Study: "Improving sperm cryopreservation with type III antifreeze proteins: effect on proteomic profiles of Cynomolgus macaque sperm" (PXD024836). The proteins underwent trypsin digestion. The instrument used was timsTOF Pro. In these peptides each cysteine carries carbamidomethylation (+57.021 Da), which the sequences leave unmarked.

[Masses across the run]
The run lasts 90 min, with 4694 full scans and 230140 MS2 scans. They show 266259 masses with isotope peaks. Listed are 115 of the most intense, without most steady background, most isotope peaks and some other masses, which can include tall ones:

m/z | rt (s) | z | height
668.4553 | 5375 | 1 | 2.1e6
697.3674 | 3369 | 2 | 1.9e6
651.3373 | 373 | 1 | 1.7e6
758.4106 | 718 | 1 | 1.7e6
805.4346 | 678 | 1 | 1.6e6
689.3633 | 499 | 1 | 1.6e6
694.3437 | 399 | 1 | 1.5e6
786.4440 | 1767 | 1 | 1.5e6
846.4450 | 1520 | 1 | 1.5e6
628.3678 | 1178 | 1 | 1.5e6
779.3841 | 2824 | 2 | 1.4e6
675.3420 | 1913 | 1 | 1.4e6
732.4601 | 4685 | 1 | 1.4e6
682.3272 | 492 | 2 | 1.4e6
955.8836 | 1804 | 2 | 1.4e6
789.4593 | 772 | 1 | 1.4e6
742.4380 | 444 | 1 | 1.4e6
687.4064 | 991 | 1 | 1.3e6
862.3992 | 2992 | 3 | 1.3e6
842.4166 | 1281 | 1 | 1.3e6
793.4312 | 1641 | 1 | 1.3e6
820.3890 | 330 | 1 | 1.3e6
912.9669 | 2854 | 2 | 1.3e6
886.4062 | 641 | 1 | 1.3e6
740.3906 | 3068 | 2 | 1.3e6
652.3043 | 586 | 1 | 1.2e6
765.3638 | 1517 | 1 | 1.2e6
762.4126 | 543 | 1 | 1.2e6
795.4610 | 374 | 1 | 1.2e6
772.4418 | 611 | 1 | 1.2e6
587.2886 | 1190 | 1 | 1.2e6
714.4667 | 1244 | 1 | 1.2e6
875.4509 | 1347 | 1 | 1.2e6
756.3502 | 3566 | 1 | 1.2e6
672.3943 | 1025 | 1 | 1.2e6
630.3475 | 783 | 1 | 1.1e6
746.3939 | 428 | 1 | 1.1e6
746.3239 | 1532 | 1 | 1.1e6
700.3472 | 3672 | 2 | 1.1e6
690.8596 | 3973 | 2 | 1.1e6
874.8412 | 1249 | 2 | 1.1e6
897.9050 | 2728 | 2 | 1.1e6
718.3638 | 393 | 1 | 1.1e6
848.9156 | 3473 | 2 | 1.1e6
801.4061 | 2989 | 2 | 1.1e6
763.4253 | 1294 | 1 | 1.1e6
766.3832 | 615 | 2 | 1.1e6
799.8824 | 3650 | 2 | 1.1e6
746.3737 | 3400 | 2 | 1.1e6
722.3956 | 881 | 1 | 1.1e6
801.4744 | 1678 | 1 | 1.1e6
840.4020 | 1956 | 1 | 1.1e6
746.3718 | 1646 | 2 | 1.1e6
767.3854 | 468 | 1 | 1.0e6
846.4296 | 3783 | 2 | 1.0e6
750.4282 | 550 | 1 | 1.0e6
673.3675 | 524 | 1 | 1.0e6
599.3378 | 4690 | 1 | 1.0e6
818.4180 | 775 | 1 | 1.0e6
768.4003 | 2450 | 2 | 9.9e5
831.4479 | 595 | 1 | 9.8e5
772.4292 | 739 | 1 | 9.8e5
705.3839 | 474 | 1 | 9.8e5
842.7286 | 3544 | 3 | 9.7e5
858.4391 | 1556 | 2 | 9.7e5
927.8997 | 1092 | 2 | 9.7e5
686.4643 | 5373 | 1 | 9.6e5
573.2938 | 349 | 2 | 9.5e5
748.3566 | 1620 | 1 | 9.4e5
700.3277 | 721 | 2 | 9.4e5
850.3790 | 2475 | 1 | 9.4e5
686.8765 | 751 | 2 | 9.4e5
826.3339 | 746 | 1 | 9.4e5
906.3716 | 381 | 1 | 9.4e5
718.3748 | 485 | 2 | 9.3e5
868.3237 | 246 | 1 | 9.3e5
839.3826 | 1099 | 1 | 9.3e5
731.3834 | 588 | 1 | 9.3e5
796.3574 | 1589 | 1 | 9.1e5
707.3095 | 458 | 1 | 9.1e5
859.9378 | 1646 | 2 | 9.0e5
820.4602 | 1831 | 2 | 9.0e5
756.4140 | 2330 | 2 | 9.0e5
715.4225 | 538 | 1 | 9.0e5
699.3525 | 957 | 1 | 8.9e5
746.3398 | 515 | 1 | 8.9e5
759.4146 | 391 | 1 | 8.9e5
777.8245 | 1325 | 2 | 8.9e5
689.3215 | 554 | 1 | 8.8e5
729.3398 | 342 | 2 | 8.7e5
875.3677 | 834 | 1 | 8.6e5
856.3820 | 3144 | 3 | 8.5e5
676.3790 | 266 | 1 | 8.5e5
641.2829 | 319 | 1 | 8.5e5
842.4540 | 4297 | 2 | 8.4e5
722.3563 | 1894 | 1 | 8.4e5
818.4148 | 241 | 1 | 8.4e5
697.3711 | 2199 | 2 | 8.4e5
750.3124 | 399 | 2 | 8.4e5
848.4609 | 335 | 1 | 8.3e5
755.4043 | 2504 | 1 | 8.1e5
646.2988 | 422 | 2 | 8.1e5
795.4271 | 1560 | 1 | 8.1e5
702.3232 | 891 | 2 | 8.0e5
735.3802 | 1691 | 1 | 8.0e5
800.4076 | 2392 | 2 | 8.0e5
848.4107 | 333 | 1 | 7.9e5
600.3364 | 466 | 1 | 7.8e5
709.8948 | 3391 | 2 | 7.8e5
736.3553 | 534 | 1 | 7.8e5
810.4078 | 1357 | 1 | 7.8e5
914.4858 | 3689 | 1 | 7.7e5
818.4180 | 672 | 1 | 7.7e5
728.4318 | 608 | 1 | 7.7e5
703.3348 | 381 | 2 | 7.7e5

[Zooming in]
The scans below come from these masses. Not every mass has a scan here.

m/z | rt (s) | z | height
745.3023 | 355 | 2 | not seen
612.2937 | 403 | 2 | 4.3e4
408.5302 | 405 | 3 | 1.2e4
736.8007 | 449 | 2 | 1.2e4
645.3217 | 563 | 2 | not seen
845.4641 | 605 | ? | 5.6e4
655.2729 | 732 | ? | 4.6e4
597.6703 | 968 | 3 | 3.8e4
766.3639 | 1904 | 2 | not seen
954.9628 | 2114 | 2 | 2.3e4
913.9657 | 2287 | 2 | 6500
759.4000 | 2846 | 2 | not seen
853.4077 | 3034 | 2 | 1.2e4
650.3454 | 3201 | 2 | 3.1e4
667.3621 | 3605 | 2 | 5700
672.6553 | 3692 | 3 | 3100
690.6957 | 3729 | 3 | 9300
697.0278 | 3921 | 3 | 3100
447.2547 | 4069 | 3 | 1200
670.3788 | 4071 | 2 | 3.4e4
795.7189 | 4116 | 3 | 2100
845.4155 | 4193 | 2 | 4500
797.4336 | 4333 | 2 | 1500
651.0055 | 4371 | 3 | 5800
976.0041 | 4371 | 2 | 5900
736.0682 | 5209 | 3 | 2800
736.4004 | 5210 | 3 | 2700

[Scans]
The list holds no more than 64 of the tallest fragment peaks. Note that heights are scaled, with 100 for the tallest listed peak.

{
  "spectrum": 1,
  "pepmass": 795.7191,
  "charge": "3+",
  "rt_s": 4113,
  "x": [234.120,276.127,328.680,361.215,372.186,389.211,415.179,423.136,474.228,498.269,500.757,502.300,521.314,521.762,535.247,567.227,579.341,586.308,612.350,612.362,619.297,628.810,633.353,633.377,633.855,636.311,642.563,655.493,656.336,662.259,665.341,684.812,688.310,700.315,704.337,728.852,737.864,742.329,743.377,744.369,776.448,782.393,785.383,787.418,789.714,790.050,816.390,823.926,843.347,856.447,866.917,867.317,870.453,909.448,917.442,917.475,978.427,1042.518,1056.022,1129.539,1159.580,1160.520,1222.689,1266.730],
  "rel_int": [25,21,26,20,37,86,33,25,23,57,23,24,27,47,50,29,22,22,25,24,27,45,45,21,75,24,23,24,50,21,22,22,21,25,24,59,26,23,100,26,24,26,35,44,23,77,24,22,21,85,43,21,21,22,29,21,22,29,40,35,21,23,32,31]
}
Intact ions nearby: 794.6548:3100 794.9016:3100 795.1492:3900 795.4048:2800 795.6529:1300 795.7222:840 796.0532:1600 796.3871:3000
Peak annotations: 361.22 y3 +VSR; 498.27 y4 +H; 656.34 y6 +AS; 328.68 y6²⁺; 743.38 y7 +S; 856.45 y8 +I; 1042.52 y10 +GE; 521.76 y10²⁺; 628.81 y12²⁺ +VD; 728.85 y14²⁺ +AE; 785.38 y15²⁺ +I; 866.92 y16²⁺ +Y; 917.44 y17²⁺ +T; 276.13 b2 +QF; 389.21 b3 +L; 816.39 b6 +YTY; 1129.54 b9 +IAE; 684.81 y13-NH3²⁺; 372.19 b3-NH3; 535.25 b4-NH3; 636.31 b5-NH3; 789.71 precursor-H2O³⁺; 790.05 precursor-NH3³⁺; 415.18 internal-AEVD
Leading candidate: QFLYTYIAEVDGEISASHVSR
Match confidence: 0.99
Other candidates: none close

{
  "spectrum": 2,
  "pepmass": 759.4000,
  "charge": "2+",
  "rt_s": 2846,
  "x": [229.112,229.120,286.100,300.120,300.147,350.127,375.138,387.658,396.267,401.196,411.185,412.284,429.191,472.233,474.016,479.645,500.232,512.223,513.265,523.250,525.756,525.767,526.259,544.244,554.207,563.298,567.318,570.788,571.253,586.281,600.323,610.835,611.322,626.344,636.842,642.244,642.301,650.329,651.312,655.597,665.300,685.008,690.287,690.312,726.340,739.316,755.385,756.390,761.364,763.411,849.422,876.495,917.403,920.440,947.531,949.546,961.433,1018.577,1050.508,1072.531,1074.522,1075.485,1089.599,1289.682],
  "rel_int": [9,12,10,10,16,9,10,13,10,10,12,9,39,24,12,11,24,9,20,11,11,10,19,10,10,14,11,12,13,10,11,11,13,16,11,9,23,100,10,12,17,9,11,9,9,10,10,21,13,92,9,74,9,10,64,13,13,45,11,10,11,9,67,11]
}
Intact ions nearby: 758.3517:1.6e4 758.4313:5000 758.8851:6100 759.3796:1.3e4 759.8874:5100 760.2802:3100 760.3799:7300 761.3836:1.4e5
Peak annotations: 563.30 y5; 650.33 y6 +S; 763.41 y7 +L; 876.50 y8 +L; 947.53 y9 +A; 1089.60 y11 +AA; 1289.68 y13 +AE; 429.19 b4; 500.23 b5 +A; 642.30 b7 +AA; 755.39 b8 +L; 411.19 b4-H2O; 401.20 a4; 472.23 a5
Leading candidate: VEAEAAALLSDTSLK
Match confidence: 0.99
Other candidates: none close

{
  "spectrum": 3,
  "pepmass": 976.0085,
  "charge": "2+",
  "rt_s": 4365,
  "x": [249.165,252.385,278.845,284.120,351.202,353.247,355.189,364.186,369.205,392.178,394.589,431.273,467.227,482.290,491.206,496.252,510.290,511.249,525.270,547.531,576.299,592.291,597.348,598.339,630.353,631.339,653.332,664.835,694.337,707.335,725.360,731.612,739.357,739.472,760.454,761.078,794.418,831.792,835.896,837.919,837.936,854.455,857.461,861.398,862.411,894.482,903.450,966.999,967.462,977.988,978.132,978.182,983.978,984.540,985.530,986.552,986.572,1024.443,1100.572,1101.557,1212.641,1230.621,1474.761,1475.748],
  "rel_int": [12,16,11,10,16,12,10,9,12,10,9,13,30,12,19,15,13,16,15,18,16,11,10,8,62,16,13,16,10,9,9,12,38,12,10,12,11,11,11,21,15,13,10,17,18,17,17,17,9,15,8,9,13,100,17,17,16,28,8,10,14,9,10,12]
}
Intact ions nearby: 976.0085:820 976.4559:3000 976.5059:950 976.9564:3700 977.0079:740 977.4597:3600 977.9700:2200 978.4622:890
Peak annotations: 630.35 y5; 984.54 y8 +PEK; 1212.64 y10 +ID; 1474.76 y12 +FD; 794.42 y13²⁺ +L; 837.94 y14²⁺ +S; 894.48 y15²⁺ +L; 364.19 b3 +YLS; 739.36 b6 +LFD; 967.46 b8 +ID; 837.92 b14-NH3²⁺; 249.17 a2; 967.00 precursor-H2O²⁺; 491.21 internal-FDID
Leading candidate: YLSLFDIDPEKPSWLK
Match confidence: 0.90
Other candidates: none close

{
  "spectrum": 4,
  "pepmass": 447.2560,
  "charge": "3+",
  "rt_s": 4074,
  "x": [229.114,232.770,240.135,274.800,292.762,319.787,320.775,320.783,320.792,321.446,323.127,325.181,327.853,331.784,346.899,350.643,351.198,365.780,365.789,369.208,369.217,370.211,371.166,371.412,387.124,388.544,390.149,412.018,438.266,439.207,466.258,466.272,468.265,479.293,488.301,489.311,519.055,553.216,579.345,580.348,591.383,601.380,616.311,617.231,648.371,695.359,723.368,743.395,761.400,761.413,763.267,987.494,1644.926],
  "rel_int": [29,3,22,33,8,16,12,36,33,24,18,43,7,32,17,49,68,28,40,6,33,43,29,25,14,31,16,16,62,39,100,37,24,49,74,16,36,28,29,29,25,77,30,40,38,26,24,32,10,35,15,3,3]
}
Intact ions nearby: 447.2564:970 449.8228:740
Peak annotations: 488.30 y4; 601.38 y5 +I; 761.41 y6 +C; 369.22 b4; 466.27 b5 +P; 579.35 b6 +L; 743.40 y6-H2O; 351.20 b4-H2O; 438.27 a5; 369.21 internal-LGTP
Leading candidate: PLGTPLCIIVEK
Match confidence: 0.90
Other candidates: none close

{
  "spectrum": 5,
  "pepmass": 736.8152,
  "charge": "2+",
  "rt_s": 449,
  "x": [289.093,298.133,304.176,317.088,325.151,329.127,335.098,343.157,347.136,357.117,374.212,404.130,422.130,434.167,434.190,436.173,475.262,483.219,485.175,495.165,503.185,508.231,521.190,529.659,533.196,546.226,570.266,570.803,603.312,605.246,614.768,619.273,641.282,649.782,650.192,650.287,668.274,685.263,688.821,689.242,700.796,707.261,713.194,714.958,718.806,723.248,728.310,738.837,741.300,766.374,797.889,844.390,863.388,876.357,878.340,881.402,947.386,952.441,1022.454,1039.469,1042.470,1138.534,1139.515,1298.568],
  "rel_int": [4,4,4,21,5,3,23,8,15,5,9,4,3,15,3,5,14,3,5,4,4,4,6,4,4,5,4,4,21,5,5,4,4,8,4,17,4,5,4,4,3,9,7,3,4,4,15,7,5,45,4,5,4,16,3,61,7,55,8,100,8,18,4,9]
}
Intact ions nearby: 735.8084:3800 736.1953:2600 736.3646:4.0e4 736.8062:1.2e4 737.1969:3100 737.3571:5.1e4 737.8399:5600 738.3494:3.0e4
Peak annotations: 374.21 y3 +AQR; 475.26 y4 +T; 603.31 y5 +Q; 766.37 y6 +Y; 881.40 y7 +D; 952.44 y8 +A; 1039.47 y9 +S; 1138.53 y10 +V; 1298.57 y11 +C; 649.78 y11²⁺; 335.10 b3 +SSC; 434.17 b4 +V; 521.19 b5 +S; 707.26 b7 +AD; 863.39 y7-H2O; 1022.45 y9-NH3; 641.28 y11-NH3²⁺; 317.09 b3-H2O; 503.19 b5-H2O; 689.24 b7-H2O; 728.31 precursor-NH3²⁺; 329.13 internal-SCV-H2O; 347.14 internal-SCV
Leading candidate: SSCVSADYQTAQR
Match confidence: 0.99
Other candidates: none close

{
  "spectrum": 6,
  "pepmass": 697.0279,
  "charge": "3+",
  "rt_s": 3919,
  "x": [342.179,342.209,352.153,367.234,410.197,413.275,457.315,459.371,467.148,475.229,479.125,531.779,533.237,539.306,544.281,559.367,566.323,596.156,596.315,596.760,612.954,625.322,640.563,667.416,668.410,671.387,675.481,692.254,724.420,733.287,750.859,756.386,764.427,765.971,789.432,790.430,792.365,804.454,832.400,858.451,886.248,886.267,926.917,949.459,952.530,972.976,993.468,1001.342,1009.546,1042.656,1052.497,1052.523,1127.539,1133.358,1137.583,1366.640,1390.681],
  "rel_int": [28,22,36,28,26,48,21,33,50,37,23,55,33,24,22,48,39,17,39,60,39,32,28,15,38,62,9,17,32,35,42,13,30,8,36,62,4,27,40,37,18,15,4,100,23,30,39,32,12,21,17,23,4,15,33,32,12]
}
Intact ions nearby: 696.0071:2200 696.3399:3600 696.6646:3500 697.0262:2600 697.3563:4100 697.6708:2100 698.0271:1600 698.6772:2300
Peak annotations: 559.37 y5; 789.43 y7 +DD; 949.46 y8 +C; 475.23 y8²⁺; 832.40 y15²⁺; 1009.55 y18²⁺ +ILQ; 667.42 b6; 724.42 b7 +G; 952.53 b9 +LN(deam)
Leading candidate: AILQQLGLN(deam)STCDDSILVK
Match confidence: 0.60
Other candidates: AILQQLGLNSTCDDSILVK selected as M+1, probability 0.05

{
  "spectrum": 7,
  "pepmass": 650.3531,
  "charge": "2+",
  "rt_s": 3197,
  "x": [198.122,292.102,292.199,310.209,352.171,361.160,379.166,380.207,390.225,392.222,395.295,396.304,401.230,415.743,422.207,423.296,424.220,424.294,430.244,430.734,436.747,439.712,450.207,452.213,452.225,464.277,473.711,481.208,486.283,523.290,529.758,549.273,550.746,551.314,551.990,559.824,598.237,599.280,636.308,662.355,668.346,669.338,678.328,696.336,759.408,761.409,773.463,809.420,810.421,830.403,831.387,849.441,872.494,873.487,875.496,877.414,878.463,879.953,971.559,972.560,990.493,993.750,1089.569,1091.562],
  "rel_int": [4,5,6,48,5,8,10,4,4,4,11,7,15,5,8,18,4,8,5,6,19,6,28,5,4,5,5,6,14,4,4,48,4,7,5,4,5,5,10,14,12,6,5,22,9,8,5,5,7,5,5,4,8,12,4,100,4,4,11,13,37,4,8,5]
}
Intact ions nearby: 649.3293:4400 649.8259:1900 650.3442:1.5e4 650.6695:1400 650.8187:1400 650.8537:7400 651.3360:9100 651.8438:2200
Peak annotations: 636.31 y5; 877.41 y8 +PGS; 990.49 y9 +I; 1089.57 y10 +V; 310.21 b3 +LPV; 423.30 b4 +I; 401.23 b8²⁺; 872.49 b9 +A; 436.75 b9²⁺; 971.56 b10 +V; 486.28 b10²⁺; 559.82 b11²⁺ +F; 292.20 b3-H2O; 392.22 b8-H2O²⁺; 379.17 internal-PGSH; 450.21 internal-PGSHA; 549.27 internal-PGSHAV; 551.31 internal-PVIPGS; 972.56 b10 iso1
Leading candidate: LPVIPGSHAVFY
Match confidence: 0.99
Other candidates: none close

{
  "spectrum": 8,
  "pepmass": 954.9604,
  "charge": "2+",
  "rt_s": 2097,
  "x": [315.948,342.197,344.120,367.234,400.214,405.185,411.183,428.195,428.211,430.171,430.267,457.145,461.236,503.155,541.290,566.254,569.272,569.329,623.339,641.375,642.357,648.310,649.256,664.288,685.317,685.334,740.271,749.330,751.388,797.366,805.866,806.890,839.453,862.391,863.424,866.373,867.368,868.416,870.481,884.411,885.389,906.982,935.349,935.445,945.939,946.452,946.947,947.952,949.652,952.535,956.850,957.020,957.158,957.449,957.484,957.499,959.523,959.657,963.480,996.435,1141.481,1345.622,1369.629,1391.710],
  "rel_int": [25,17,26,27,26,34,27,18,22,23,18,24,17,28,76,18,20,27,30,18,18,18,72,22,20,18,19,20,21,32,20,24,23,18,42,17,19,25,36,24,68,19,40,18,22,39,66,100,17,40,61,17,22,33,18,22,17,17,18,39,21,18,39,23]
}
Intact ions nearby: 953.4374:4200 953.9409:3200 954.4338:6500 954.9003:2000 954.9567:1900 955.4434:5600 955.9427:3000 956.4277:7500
Peak annotations: none made
Leading candidate: no confident match

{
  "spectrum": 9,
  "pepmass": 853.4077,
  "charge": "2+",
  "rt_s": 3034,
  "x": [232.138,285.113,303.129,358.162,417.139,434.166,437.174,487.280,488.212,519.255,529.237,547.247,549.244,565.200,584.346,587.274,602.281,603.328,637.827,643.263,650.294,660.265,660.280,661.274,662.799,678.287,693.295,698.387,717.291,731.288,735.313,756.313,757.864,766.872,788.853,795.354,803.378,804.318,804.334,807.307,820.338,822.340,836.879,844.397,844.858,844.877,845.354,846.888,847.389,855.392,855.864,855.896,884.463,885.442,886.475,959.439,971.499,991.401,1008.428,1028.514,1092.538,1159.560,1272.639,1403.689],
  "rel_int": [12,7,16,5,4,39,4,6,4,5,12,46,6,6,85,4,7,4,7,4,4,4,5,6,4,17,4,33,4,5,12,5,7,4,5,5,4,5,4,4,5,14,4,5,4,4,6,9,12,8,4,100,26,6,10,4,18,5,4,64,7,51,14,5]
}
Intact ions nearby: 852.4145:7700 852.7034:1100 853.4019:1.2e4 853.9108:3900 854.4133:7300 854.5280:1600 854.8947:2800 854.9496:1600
Peak annotations: 232.14 y2 +GR; 584.35 y6; 698.39 y7 +N; 884.46 y8 +W; 971.50 y9 +S; 1028.51 y10 +G; 1159.56 y11 +M; 1272.64 y12 +I; 1403.69 y13 +M; 303.13 b3 +SSQ; 434.17 b4 +M; 547.25 b5 +I; 678.29 b6 +M; 735.31 b7 +G; 822.34 b8 +S; 1008.43 b9 +W; 757.86 y14-NH3²⁺; 285.11 b3-H2O; 417.14 b4-NH3; 529.24 b5-H2O; 660.28 b6-H2O; 717.29 b7-H2O; 804.33 b8-H2O; 991.40 b9-NH3; 519.26 a5; 650.29 a6; 844.40 precursor-H2O²⁺; 844.88 precursor-NH3²⁺
Leading candidate: SSQMIMGSWNPVGVGR
Match confidence: 0.99
Other candidates: none close

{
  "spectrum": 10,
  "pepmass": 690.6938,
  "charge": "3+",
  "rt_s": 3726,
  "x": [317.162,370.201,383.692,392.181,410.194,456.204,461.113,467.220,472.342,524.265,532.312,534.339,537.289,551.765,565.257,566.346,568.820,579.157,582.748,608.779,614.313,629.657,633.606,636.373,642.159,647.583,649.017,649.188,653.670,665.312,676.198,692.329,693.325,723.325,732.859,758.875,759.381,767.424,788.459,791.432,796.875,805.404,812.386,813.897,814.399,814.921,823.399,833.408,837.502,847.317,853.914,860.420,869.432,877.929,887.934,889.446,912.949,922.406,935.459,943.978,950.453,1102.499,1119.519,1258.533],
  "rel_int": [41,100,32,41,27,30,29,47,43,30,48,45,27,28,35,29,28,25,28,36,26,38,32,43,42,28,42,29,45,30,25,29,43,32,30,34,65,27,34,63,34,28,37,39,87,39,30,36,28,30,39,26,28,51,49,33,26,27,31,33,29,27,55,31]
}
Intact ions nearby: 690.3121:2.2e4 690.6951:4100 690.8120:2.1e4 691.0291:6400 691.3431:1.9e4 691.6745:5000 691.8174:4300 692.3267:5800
Peak annotations: none made
Leading candidate: unknown

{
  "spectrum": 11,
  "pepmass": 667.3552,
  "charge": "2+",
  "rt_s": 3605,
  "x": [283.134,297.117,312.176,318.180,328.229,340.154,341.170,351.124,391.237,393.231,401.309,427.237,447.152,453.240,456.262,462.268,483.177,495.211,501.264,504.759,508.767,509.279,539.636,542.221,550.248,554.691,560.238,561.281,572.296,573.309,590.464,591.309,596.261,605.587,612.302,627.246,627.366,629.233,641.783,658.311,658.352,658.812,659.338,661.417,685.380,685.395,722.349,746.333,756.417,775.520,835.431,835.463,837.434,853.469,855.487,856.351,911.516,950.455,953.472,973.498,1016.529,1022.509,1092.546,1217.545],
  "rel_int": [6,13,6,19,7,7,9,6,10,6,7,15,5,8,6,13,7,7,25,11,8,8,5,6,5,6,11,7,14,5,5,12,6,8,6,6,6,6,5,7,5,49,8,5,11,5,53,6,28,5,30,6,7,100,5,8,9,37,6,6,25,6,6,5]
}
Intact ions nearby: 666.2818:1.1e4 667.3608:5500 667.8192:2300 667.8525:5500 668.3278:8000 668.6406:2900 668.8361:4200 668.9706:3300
Peak annotations: 501.26 y5; 572.30 y6 +A; 685.40 y7 +L; 756.42 y8 +A; 853.47 y9 +P; 427.24 y9²⁺; 1016.53 y10 +Y; 508.77 y10²⁺; 318.18 b3 +FGI; 835.46 y9-H2O; 658.35 precursor-H2O²⁺
Leading candidate: FGIYPALASLN(-nh3)GK
Match confidence: 0.70
Other candidates: none close

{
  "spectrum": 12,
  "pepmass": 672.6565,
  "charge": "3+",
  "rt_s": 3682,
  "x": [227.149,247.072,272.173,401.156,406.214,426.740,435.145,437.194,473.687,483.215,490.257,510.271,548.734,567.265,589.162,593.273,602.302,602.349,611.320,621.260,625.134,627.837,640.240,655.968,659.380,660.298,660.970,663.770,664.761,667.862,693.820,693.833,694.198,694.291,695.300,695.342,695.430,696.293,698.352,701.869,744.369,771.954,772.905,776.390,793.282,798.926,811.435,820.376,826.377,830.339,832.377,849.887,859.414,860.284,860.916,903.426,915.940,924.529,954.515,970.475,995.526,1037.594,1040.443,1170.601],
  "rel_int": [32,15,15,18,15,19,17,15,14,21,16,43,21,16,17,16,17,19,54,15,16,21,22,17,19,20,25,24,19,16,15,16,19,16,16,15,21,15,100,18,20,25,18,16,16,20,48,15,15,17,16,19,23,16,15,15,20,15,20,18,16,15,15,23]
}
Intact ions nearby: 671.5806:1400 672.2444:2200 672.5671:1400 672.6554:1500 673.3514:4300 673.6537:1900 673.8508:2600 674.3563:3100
Peak annotations: 272.17 y2 +PR; 510.27 y4 +TH; 611.32 y5 +T; 698.35 y6 +S; 811.44 y7 +L; 924.53 y8 +L; 693.83 y12²⁺; 849.89 y15-H2O²⁺
Leading candidate: WLCAVSMDELLSTTHPR
Match confidence: 0.90
Other candidates: none close

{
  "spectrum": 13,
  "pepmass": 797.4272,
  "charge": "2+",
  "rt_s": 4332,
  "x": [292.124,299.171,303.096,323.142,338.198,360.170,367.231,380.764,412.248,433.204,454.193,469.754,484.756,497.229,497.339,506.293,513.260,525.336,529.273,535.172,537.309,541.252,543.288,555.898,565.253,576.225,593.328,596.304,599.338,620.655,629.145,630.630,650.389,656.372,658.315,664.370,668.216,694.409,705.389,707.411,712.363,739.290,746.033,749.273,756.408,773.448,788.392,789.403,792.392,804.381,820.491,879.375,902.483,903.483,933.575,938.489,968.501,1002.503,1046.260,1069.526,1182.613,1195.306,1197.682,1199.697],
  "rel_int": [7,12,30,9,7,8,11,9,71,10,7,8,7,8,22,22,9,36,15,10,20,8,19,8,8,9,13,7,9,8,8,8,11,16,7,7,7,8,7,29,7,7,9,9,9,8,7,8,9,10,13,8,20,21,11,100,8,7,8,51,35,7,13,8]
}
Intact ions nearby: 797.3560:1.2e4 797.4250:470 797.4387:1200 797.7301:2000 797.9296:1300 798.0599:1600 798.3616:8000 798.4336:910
Peak annotations: 506.29 y4; 593.33 y5 +S; 938.49 y8 +PTF; 469.75 y8²⁺; 1069.53 y9 +M; 1182.61 y10 +I; 299.17 b4; 412.25 b5 +I; 525.34 b6 +I; 656.37 b7 +M; 497.34 a6; 433.20 internal-PTFS
Leading candidate: GGLAIIMPTFSPYVK
Match confidence: 0.90
Other candidates: none close

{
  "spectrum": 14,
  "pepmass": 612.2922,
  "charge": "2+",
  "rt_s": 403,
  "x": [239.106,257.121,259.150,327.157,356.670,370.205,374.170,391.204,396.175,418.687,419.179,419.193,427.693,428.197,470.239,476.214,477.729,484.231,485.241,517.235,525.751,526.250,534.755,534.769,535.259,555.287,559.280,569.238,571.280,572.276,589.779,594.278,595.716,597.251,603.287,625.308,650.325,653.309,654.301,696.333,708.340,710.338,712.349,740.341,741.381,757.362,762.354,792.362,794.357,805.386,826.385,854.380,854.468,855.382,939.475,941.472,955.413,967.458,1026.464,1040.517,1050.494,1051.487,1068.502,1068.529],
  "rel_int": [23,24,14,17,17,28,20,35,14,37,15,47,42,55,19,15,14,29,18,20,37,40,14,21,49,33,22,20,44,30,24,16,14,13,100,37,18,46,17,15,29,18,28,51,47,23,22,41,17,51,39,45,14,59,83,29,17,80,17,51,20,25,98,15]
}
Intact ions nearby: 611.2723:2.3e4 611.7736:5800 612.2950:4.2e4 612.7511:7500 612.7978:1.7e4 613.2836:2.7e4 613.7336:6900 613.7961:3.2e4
Peak annotations: 257.12 y2 +TH; 370.21 y3 +L; 571.28 y5 +SN; 708.34 y6 +H; 805.39 y7 +P; 419.19 b3 +DRF; 653.31 b5 +PH; 327.16 b5²⁺; 740.34 b6 +S; 854.38 b7 +N; 427.69 b7²⁺; 967.46 b8 +L; 484.23 b8²⁺; 1068.53 b9 +T; 534.77 b9²⁺; 418.69 b7-H2O²⁺; 419.18 b7-NH3²⁺; 1050.49 b9-H2O; 1051.49 b9-NH3; 525.75 b9-H2O²⁺; 526.25 b9-NH3²⁺; 391.20 a3; 712.35 a6; 826.39 a7; 939.48 a8; 1040.52 a9; 603.29 precursor-H2O²⁺
Leading candidate: DRFPHSNLTH
Match confidence: 0.99
Other candidates: none close

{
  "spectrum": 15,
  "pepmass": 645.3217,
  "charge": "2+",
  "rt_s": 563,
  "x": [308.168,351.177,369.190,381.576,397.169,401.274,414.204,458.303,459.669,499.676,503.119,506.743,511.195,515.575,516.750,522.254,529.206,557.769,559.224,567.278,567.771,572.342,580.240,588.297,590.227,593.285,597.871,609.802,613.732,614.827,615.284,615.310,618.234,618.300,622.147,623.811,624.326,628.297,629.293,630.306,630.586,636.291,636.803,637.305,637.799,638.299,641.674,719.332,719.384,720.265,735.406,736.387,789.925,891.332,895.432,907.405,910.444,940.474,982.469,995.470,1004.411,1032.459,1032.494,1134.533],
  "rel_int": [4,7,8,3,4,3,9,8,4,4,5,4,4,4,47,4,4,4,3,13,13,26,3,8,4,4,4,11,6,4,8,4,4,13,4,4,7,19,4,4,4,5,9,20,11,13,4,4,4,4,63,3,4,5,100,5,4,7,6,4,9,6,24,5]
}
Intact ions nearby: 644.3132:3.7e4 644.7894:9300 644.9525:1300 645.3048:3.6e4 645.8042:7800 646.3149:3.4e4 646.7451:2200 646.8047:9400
Peak annotations: none made
Leading candidate: no reliable match

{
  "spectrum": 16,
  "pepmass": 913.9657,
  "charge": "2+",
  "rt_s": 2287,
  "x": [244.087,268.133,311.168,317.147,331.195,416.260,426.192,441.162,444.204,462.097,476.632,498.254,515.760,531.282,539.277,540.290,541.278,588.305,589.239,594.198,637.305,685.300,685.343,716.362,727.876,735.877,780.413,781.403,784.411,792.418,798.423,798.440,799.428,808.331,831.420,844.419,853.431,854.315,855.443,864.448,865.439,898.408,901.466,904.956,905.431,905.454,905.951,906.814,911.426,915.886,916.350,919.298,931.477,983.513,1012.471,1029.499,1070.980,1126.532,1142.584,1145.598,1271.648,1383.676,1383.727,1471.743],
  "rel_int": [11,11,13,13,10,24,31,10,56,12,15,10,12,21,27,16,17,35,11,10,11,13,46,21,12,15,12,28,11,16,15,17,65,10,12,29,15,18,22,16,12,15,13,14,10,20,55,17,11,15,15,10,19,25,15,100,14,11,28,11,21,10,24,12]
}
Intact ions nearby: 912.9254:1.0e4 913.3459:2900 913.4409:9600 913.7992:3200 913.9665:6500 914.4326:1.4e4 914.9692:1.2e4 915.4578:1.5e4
Peak annotations: 416.26 y3 +LQR; 531.28 y4 +D; 588.31 y5 +G; 716.36 y6 +Q; 844.42 y7 +Q; 1029.50 y9 +GQ; 1142.58 y10 +L; 1383.73 y12 +LQ; 735.88 y13²⁺ +S; 792.42 y14²⁺ +L; 244.09 b2 +DQ; 444.20 b4 +LS; 685.34 b6 +LQ; 798.44 b7 +L; 855.44 b8 +G; 983.51 b9 +Q; 1012.47 y9-NH3; 426.19 b4-H2O; 539.28 b5-H2O; 780.41 b7-H2O; 781.40 b7-NH3; 904.96 precursor-H2O²⁺; 905.45 precursor-NH3²⁺
Leading candidate: DQLSLQLGQQQGDLQR
Match confidence: 0.99
Other candidates: none close

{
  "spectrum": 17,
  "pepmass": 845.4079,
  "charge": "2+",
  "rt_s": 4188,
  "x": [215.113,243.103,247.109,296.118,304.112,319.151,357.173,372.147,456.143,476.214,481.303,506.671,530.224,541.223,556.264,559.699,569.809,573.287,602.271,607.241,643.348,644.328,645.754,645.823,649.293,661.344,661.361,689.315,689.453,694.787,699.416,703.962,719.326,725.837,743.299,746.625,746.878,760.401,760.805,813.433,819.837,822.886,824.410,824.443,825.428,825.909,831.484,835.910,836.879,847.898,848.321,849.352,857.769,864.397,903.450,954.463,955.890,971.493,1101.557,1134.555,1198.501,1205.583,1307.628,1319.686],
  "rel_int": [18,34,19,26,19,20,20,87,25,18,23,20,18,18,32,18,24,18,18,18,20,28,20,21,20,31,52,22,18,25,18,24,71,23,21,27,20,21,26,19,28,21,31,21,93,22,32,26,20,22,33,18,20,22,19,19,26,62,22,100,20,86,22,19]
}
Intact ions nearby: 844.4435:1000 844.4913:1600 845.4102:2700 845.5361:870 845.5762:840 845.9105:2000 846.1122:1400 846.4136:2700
Peak annotations: 661.36 y5; 824.41 y6 +Y; 971.49 y7 +F; 1134.56 y8 +Y; 1205.58 y9 +A; 243.10 b2 +NQ; 372.15 b3 +E; 556.26 b5 +LA; 719.33 b6 +Y; 643.35 y5-H2O; 644.33 y5-NH3; 954.46 y7-NH3; 849.35 b7-NH3; 215.11 a2; 836.88 precursor-NH3²⁺
Leading candidate: NQELAYFYPELFR
Match confidence: 0.99
Other candidates: none close

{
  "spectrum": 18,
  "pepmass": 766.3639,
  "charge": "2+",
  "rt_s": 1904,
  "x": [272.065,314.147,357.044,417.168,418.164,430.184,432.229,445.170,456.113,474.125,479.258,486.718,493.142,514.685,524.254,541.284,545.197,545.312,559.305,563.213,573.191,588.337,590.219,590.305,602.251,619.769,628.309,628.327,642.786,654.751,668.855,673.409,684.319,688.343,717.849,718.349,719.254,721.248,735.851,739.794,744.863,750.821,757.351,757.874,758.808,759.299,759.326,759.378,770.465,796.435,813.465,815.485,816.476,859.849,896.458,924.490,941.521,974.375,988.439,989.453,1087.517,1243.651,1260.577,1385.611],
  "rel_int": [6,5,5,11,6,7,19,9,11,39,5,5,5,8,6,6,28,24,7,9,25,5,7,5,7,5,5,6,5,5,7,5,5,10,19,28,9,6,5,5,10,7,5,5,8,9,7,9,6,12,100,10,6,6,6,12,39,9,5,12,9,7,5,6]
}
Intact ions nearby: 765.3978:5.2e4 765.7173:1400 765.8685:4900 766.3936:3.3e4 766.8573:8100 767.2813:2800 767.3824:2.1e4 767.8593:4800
Peak annotations: 432.23 y3 +WAR; 545.31 y4 +L; 813.47 y6 +PK(carb); 941.52 y7 +Q; 719.25 b6; 796.44 y6-NH3; 924.49 y7-NH3; 272.07 b2-H2O; 474.13 b4-H2O; 573.19 b5-H2O; 757.35 precursor-H2O²⁺; 430.18 internal-SDVQ
Leading candidate: ECSDVQPK(carb)LWAR
Match confidence: 0.40
Other candidates: none close

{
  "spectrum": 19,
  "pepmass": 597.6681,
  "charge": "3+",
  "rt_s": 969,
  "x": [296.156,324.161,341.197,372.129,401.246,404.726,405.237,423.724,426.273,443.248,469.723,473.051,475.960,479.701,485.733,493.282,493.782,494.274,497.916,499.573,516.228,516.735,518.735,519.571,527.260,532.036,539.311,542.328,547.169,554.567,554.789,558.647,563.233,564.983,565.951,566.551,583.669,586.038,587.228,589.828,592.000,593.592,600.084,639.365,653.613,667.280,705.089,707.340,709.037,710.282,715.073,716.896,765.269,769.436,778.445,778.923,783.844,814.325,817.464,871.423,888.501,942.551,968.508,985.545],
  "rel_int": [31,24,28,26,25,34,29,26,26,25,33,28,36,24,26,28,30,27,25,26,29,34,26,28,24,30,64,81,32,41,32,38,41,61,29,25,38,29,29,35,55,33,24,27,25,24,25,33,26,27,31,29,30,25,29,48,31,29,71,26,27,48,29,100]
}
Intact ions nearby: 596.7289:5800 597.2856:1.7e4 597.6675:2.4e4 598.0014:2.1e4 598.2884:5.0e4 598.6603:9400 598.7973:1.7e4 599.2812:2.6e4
Peak annotations: 817.46 y6; 888.50 y7 +A; 985.55 y8 +P; 493.28 y8²⁺; 324.16 b3 +VHS; 968.51 y8-NH3; 589.83 y10-NH3²⁺; 769.44 y14-NH3²⁺; 443.25 b9-H2O²⁺; 592.00 precursor-NH3³⁺; 493.78 y8²⁺ iso1
Leading candidate: VHSSGKPIPACVVLK(carb)R
Match confidence: 0.40
Other candidates: none close

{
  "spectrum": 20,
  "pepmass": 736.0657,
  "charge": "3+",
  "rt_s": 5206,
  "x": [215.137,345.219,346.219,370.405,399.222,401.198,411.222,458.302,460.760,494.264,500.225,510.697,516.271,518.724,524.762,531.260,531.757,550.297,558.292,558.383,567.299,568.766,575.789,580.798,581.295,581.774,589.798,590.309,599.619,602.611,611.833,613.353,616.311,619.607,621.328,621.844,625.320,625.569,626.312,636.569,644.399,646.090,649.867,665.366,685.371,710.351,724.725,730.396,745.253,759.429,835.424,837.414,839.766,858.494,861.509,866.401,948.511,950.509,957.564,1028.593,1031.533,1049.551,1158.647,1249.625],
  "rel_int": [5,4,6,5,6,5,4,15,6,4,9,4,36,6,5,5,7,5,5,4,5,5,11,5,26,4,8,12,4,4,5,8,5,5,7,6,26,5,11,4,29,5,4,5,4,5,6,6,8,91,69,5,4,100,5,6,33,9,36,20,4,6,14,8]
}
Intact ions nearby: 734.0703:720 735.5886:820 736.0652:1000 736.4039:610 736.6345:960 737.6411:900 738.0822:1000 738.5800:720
Peak annotations: 345.22 y3 +AVR; 458.30 y4 +L; 644.40 y6 +SV; 759.43 y7 +D; 858.49 y8 +V; 957.56 y9 +V; 1028.59 y10 +A; 550.30 b5; 621.33 b6 +A; 835.42 b8 +DV; 948.51 b9 +L; 1049.55 b10 +T; 589.80 b11²⁺ +E; 1249.63 b12 +A; 625.32 b12²⁺; 1031.53 b10-H2O; 516.27 b10-H2O²⁺; 580.80 b11-H2O²⁺; 616.31 b12-H2O²⁺; 730.40 precursor-NH3³⁺; 215.14 internal-LT; 399.22 internal-LADV; 401.20 internal-TEAV
Leading candidate: VHAELADVLTEAVVDSVLAVR
Match confidence: 0.99
Other candidates: none close

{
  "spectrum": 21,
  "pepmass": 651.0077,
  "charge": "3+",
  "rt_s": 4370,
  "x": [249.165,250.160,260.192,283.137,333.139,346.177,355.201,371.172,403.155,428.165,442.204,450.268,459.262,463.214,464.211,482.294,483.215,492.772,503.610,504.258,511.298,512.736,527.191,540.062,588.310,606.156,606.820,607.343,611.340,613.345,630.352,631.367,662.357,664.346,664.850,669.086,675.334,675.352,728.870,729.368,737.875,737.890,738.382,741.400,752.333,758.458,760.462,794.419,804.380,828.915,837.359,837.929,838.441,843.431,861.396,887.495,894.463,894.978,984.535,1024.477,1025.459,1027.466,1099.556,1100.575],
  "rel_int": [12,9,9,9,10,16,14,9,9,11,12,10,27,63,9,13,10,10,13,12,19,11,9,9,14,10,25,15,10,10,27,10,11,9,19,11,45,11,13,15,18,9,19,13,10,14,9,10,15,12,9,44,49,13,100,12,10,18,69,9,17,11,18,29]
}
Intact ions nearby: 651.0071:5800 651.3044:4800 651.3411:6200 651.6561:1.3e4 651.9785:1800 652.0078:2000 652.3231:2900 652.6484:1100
Same neutral mass as scan 3, in a different charge state and at about the same time. Recurring here: scan 3's y5, y8, y13²⁺ and y14²⁺.
Peak annotations: 260.19 y2 +LK; 630.35 y5 +PSW; 758.46 y6 +K; 887.50 y7 +E; 984.54 y8 +P; 492.77 y8²⁺; 1099.56 y9 +D; 606.82 y10²⁺ +I; 664.35 y11²⁺ +D; 737.89 y12²⁺ +F; 794.42 y13²⁺ +L; 837.93 y14²⁺ +S; 613.35 y5-NH3; 728.87 y12-H2O²⁺; 729.37 y12-NH3²⁺; 828.92 y14-H2O²⁺; 346.18 b3-H2O; 459.26 b4-H2O; 894.46 b15-NH3²⁺; 249.17 a2; 463.21 internal-SLFD
Leading candidate: YLSLFDIDPEKPSWLK
Match confidence: 0.99
Other candidates: none close

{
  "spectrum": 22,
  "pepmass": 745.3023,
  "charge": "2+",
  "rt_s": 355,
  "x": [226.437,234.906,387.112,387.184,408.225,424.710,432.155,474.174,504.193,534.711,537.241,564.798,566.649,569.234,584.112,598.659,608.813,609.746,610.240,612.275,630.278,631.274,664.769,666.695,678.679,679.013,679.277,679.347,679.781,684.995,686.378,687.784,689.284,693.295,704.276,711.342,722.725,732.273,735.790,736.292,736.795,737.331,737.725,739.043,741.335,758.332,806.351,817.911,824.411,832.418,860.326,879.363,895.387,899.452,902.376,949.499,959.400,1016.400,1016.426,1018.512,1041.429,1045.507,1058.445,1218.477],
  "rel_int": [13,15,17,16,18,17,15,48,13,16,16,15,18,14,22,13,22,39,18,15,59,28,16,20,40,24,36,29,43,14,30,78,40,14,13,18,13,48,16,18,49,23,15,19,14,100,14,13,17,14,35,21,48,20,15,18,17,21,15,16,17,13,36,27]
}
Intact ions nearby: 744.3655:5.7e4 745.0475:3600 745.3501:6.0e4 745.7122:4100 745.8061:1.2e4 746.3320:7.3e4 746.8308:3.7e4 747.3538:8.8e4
Peak annotations: 474.17 y4; 630.28 y5 +R; 758.33 y6 +Q; 895.39 y7 +H; 1058.45 y8 +Y; 1218.48 y9 +C; 609.75 y9²⁺; 687.78 y11²⁺ +GV; 432.16 b4; 732.27 b6 +YH; 860.33 b7 +Q; 1016.43 b8 +R; 679.28 b11²⁺ +PDE; 612.28 y5-H2O; 1041.43 y8-NH3; 704.28 a6; 736.29 precursor-H2O²⁺; 736.80 precursor-NH3²⁺; 679.78 b11²⁺ iso1
Leading candidate: DGVCYHQRPDEN
Match confidence: 0.99
Other candidates: none close

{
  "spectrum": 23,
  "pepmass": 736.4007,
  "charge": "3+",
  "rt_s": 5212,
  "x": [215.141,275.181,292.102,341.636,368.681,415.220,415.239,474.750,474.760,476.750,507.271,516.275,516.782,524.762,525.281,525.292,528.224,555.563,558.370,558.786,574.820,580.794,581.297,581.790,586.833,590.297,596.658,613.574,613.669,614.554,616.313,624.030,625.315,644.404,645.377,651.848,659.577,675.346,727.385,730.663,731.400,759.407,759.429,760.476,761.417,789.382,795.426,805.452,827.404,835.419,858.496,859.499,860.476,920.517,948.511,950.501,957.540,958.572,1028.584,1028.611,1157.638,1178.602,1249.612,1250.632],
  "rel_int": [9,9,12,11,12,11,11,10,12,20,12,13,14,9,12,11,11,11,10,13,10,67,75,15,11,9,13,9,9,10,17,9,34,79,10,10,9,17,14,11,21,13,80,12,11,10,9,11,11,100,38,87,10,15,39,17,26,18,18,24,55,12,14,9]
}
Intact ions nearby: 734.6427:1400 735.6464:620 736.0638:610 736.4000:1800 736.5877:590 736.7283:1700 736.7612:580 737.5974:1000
Peak annotations: 644.40 y6; 759.43 y7 +D; 858.50 y8 +V; 1028.61 y10 +AV; 1157.64 y11 +E; 368.68 b7²⁺; 835.42 b8 +V; 948.51 b9 +L; 474.76 b9²⁺; 525.28 b10²⁺ +T; 1178.60 b11 +E; 1249.61 b12 +A; 625.32 b12²⁺; 516.28 b10-H2O²⁺; 580.79 b11-H2O²⁺; 616.31 b12-H2O²⁺; 920.52 a9; 581.30 b11-H2O²⁺ iso1; 859.50 y8 iso1
Leading candidate: VHAELADVLTEAVVDSVLAVR selected as M+1
Match confidence: 0.90
Other candidates: none close

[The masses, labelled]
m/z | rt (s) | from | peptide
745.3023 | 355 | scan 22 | DGVCYHQRPDEN
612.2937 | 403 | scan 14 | DRFPHSNLTH
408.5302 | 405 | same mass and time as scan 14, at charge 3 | DRFPHSNLTH
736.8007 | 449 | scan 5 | SSCVSADYQTAQR
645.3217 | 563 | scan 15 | unlabelled
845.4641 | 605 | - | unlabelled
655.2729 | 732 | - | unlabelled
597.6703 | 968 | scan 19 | VHSSGKPIPACVVLK(carb)R (only a guess)
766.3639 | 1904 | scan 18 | ECSDVQPK(carb)LWAR (only a guess)
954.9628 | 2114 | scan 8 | unlabelled
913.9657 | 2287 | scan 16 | DQLSLQLGQQQGDLQR
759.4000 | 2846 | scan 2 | VEAEAAALLSDTSLK
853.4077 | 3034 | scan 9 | SSQMIMGSWNPVGVGR
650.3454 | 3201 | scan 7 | LPVIPGSHAVFY
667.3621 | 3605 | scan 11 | FGIYPALASLN(-nh3)GK (uncertain)
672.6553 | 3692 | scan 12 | WLCAVSMDELLSTTHPR
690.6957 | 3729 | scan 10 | unlabelled
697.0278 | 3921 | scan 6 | AILQQLGLN(deam)STCDDSILVK (uncertain)
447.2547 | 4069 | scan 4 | PLGTPLCIIVEK
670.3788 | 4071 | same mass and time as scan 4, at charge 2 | PLGTPLCIIVEK
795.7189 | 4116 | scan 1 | QFLYTYIAEVDGEISASHVSR
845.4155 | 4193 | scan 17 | NQELAYFYPELFR
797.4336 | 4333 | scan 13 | GGLAIIMPTFSPYVK
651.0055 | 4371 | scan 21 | YLSLFDIDPEKPSWLK
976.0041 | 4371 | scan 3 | YLSLFDIDPEKPSWLK
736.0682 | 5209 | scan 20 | VHAELADVLTEAVVDSVLAVR
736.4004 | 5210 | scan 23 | VHAELADVLTEAVVDSVLAVR selected as M+1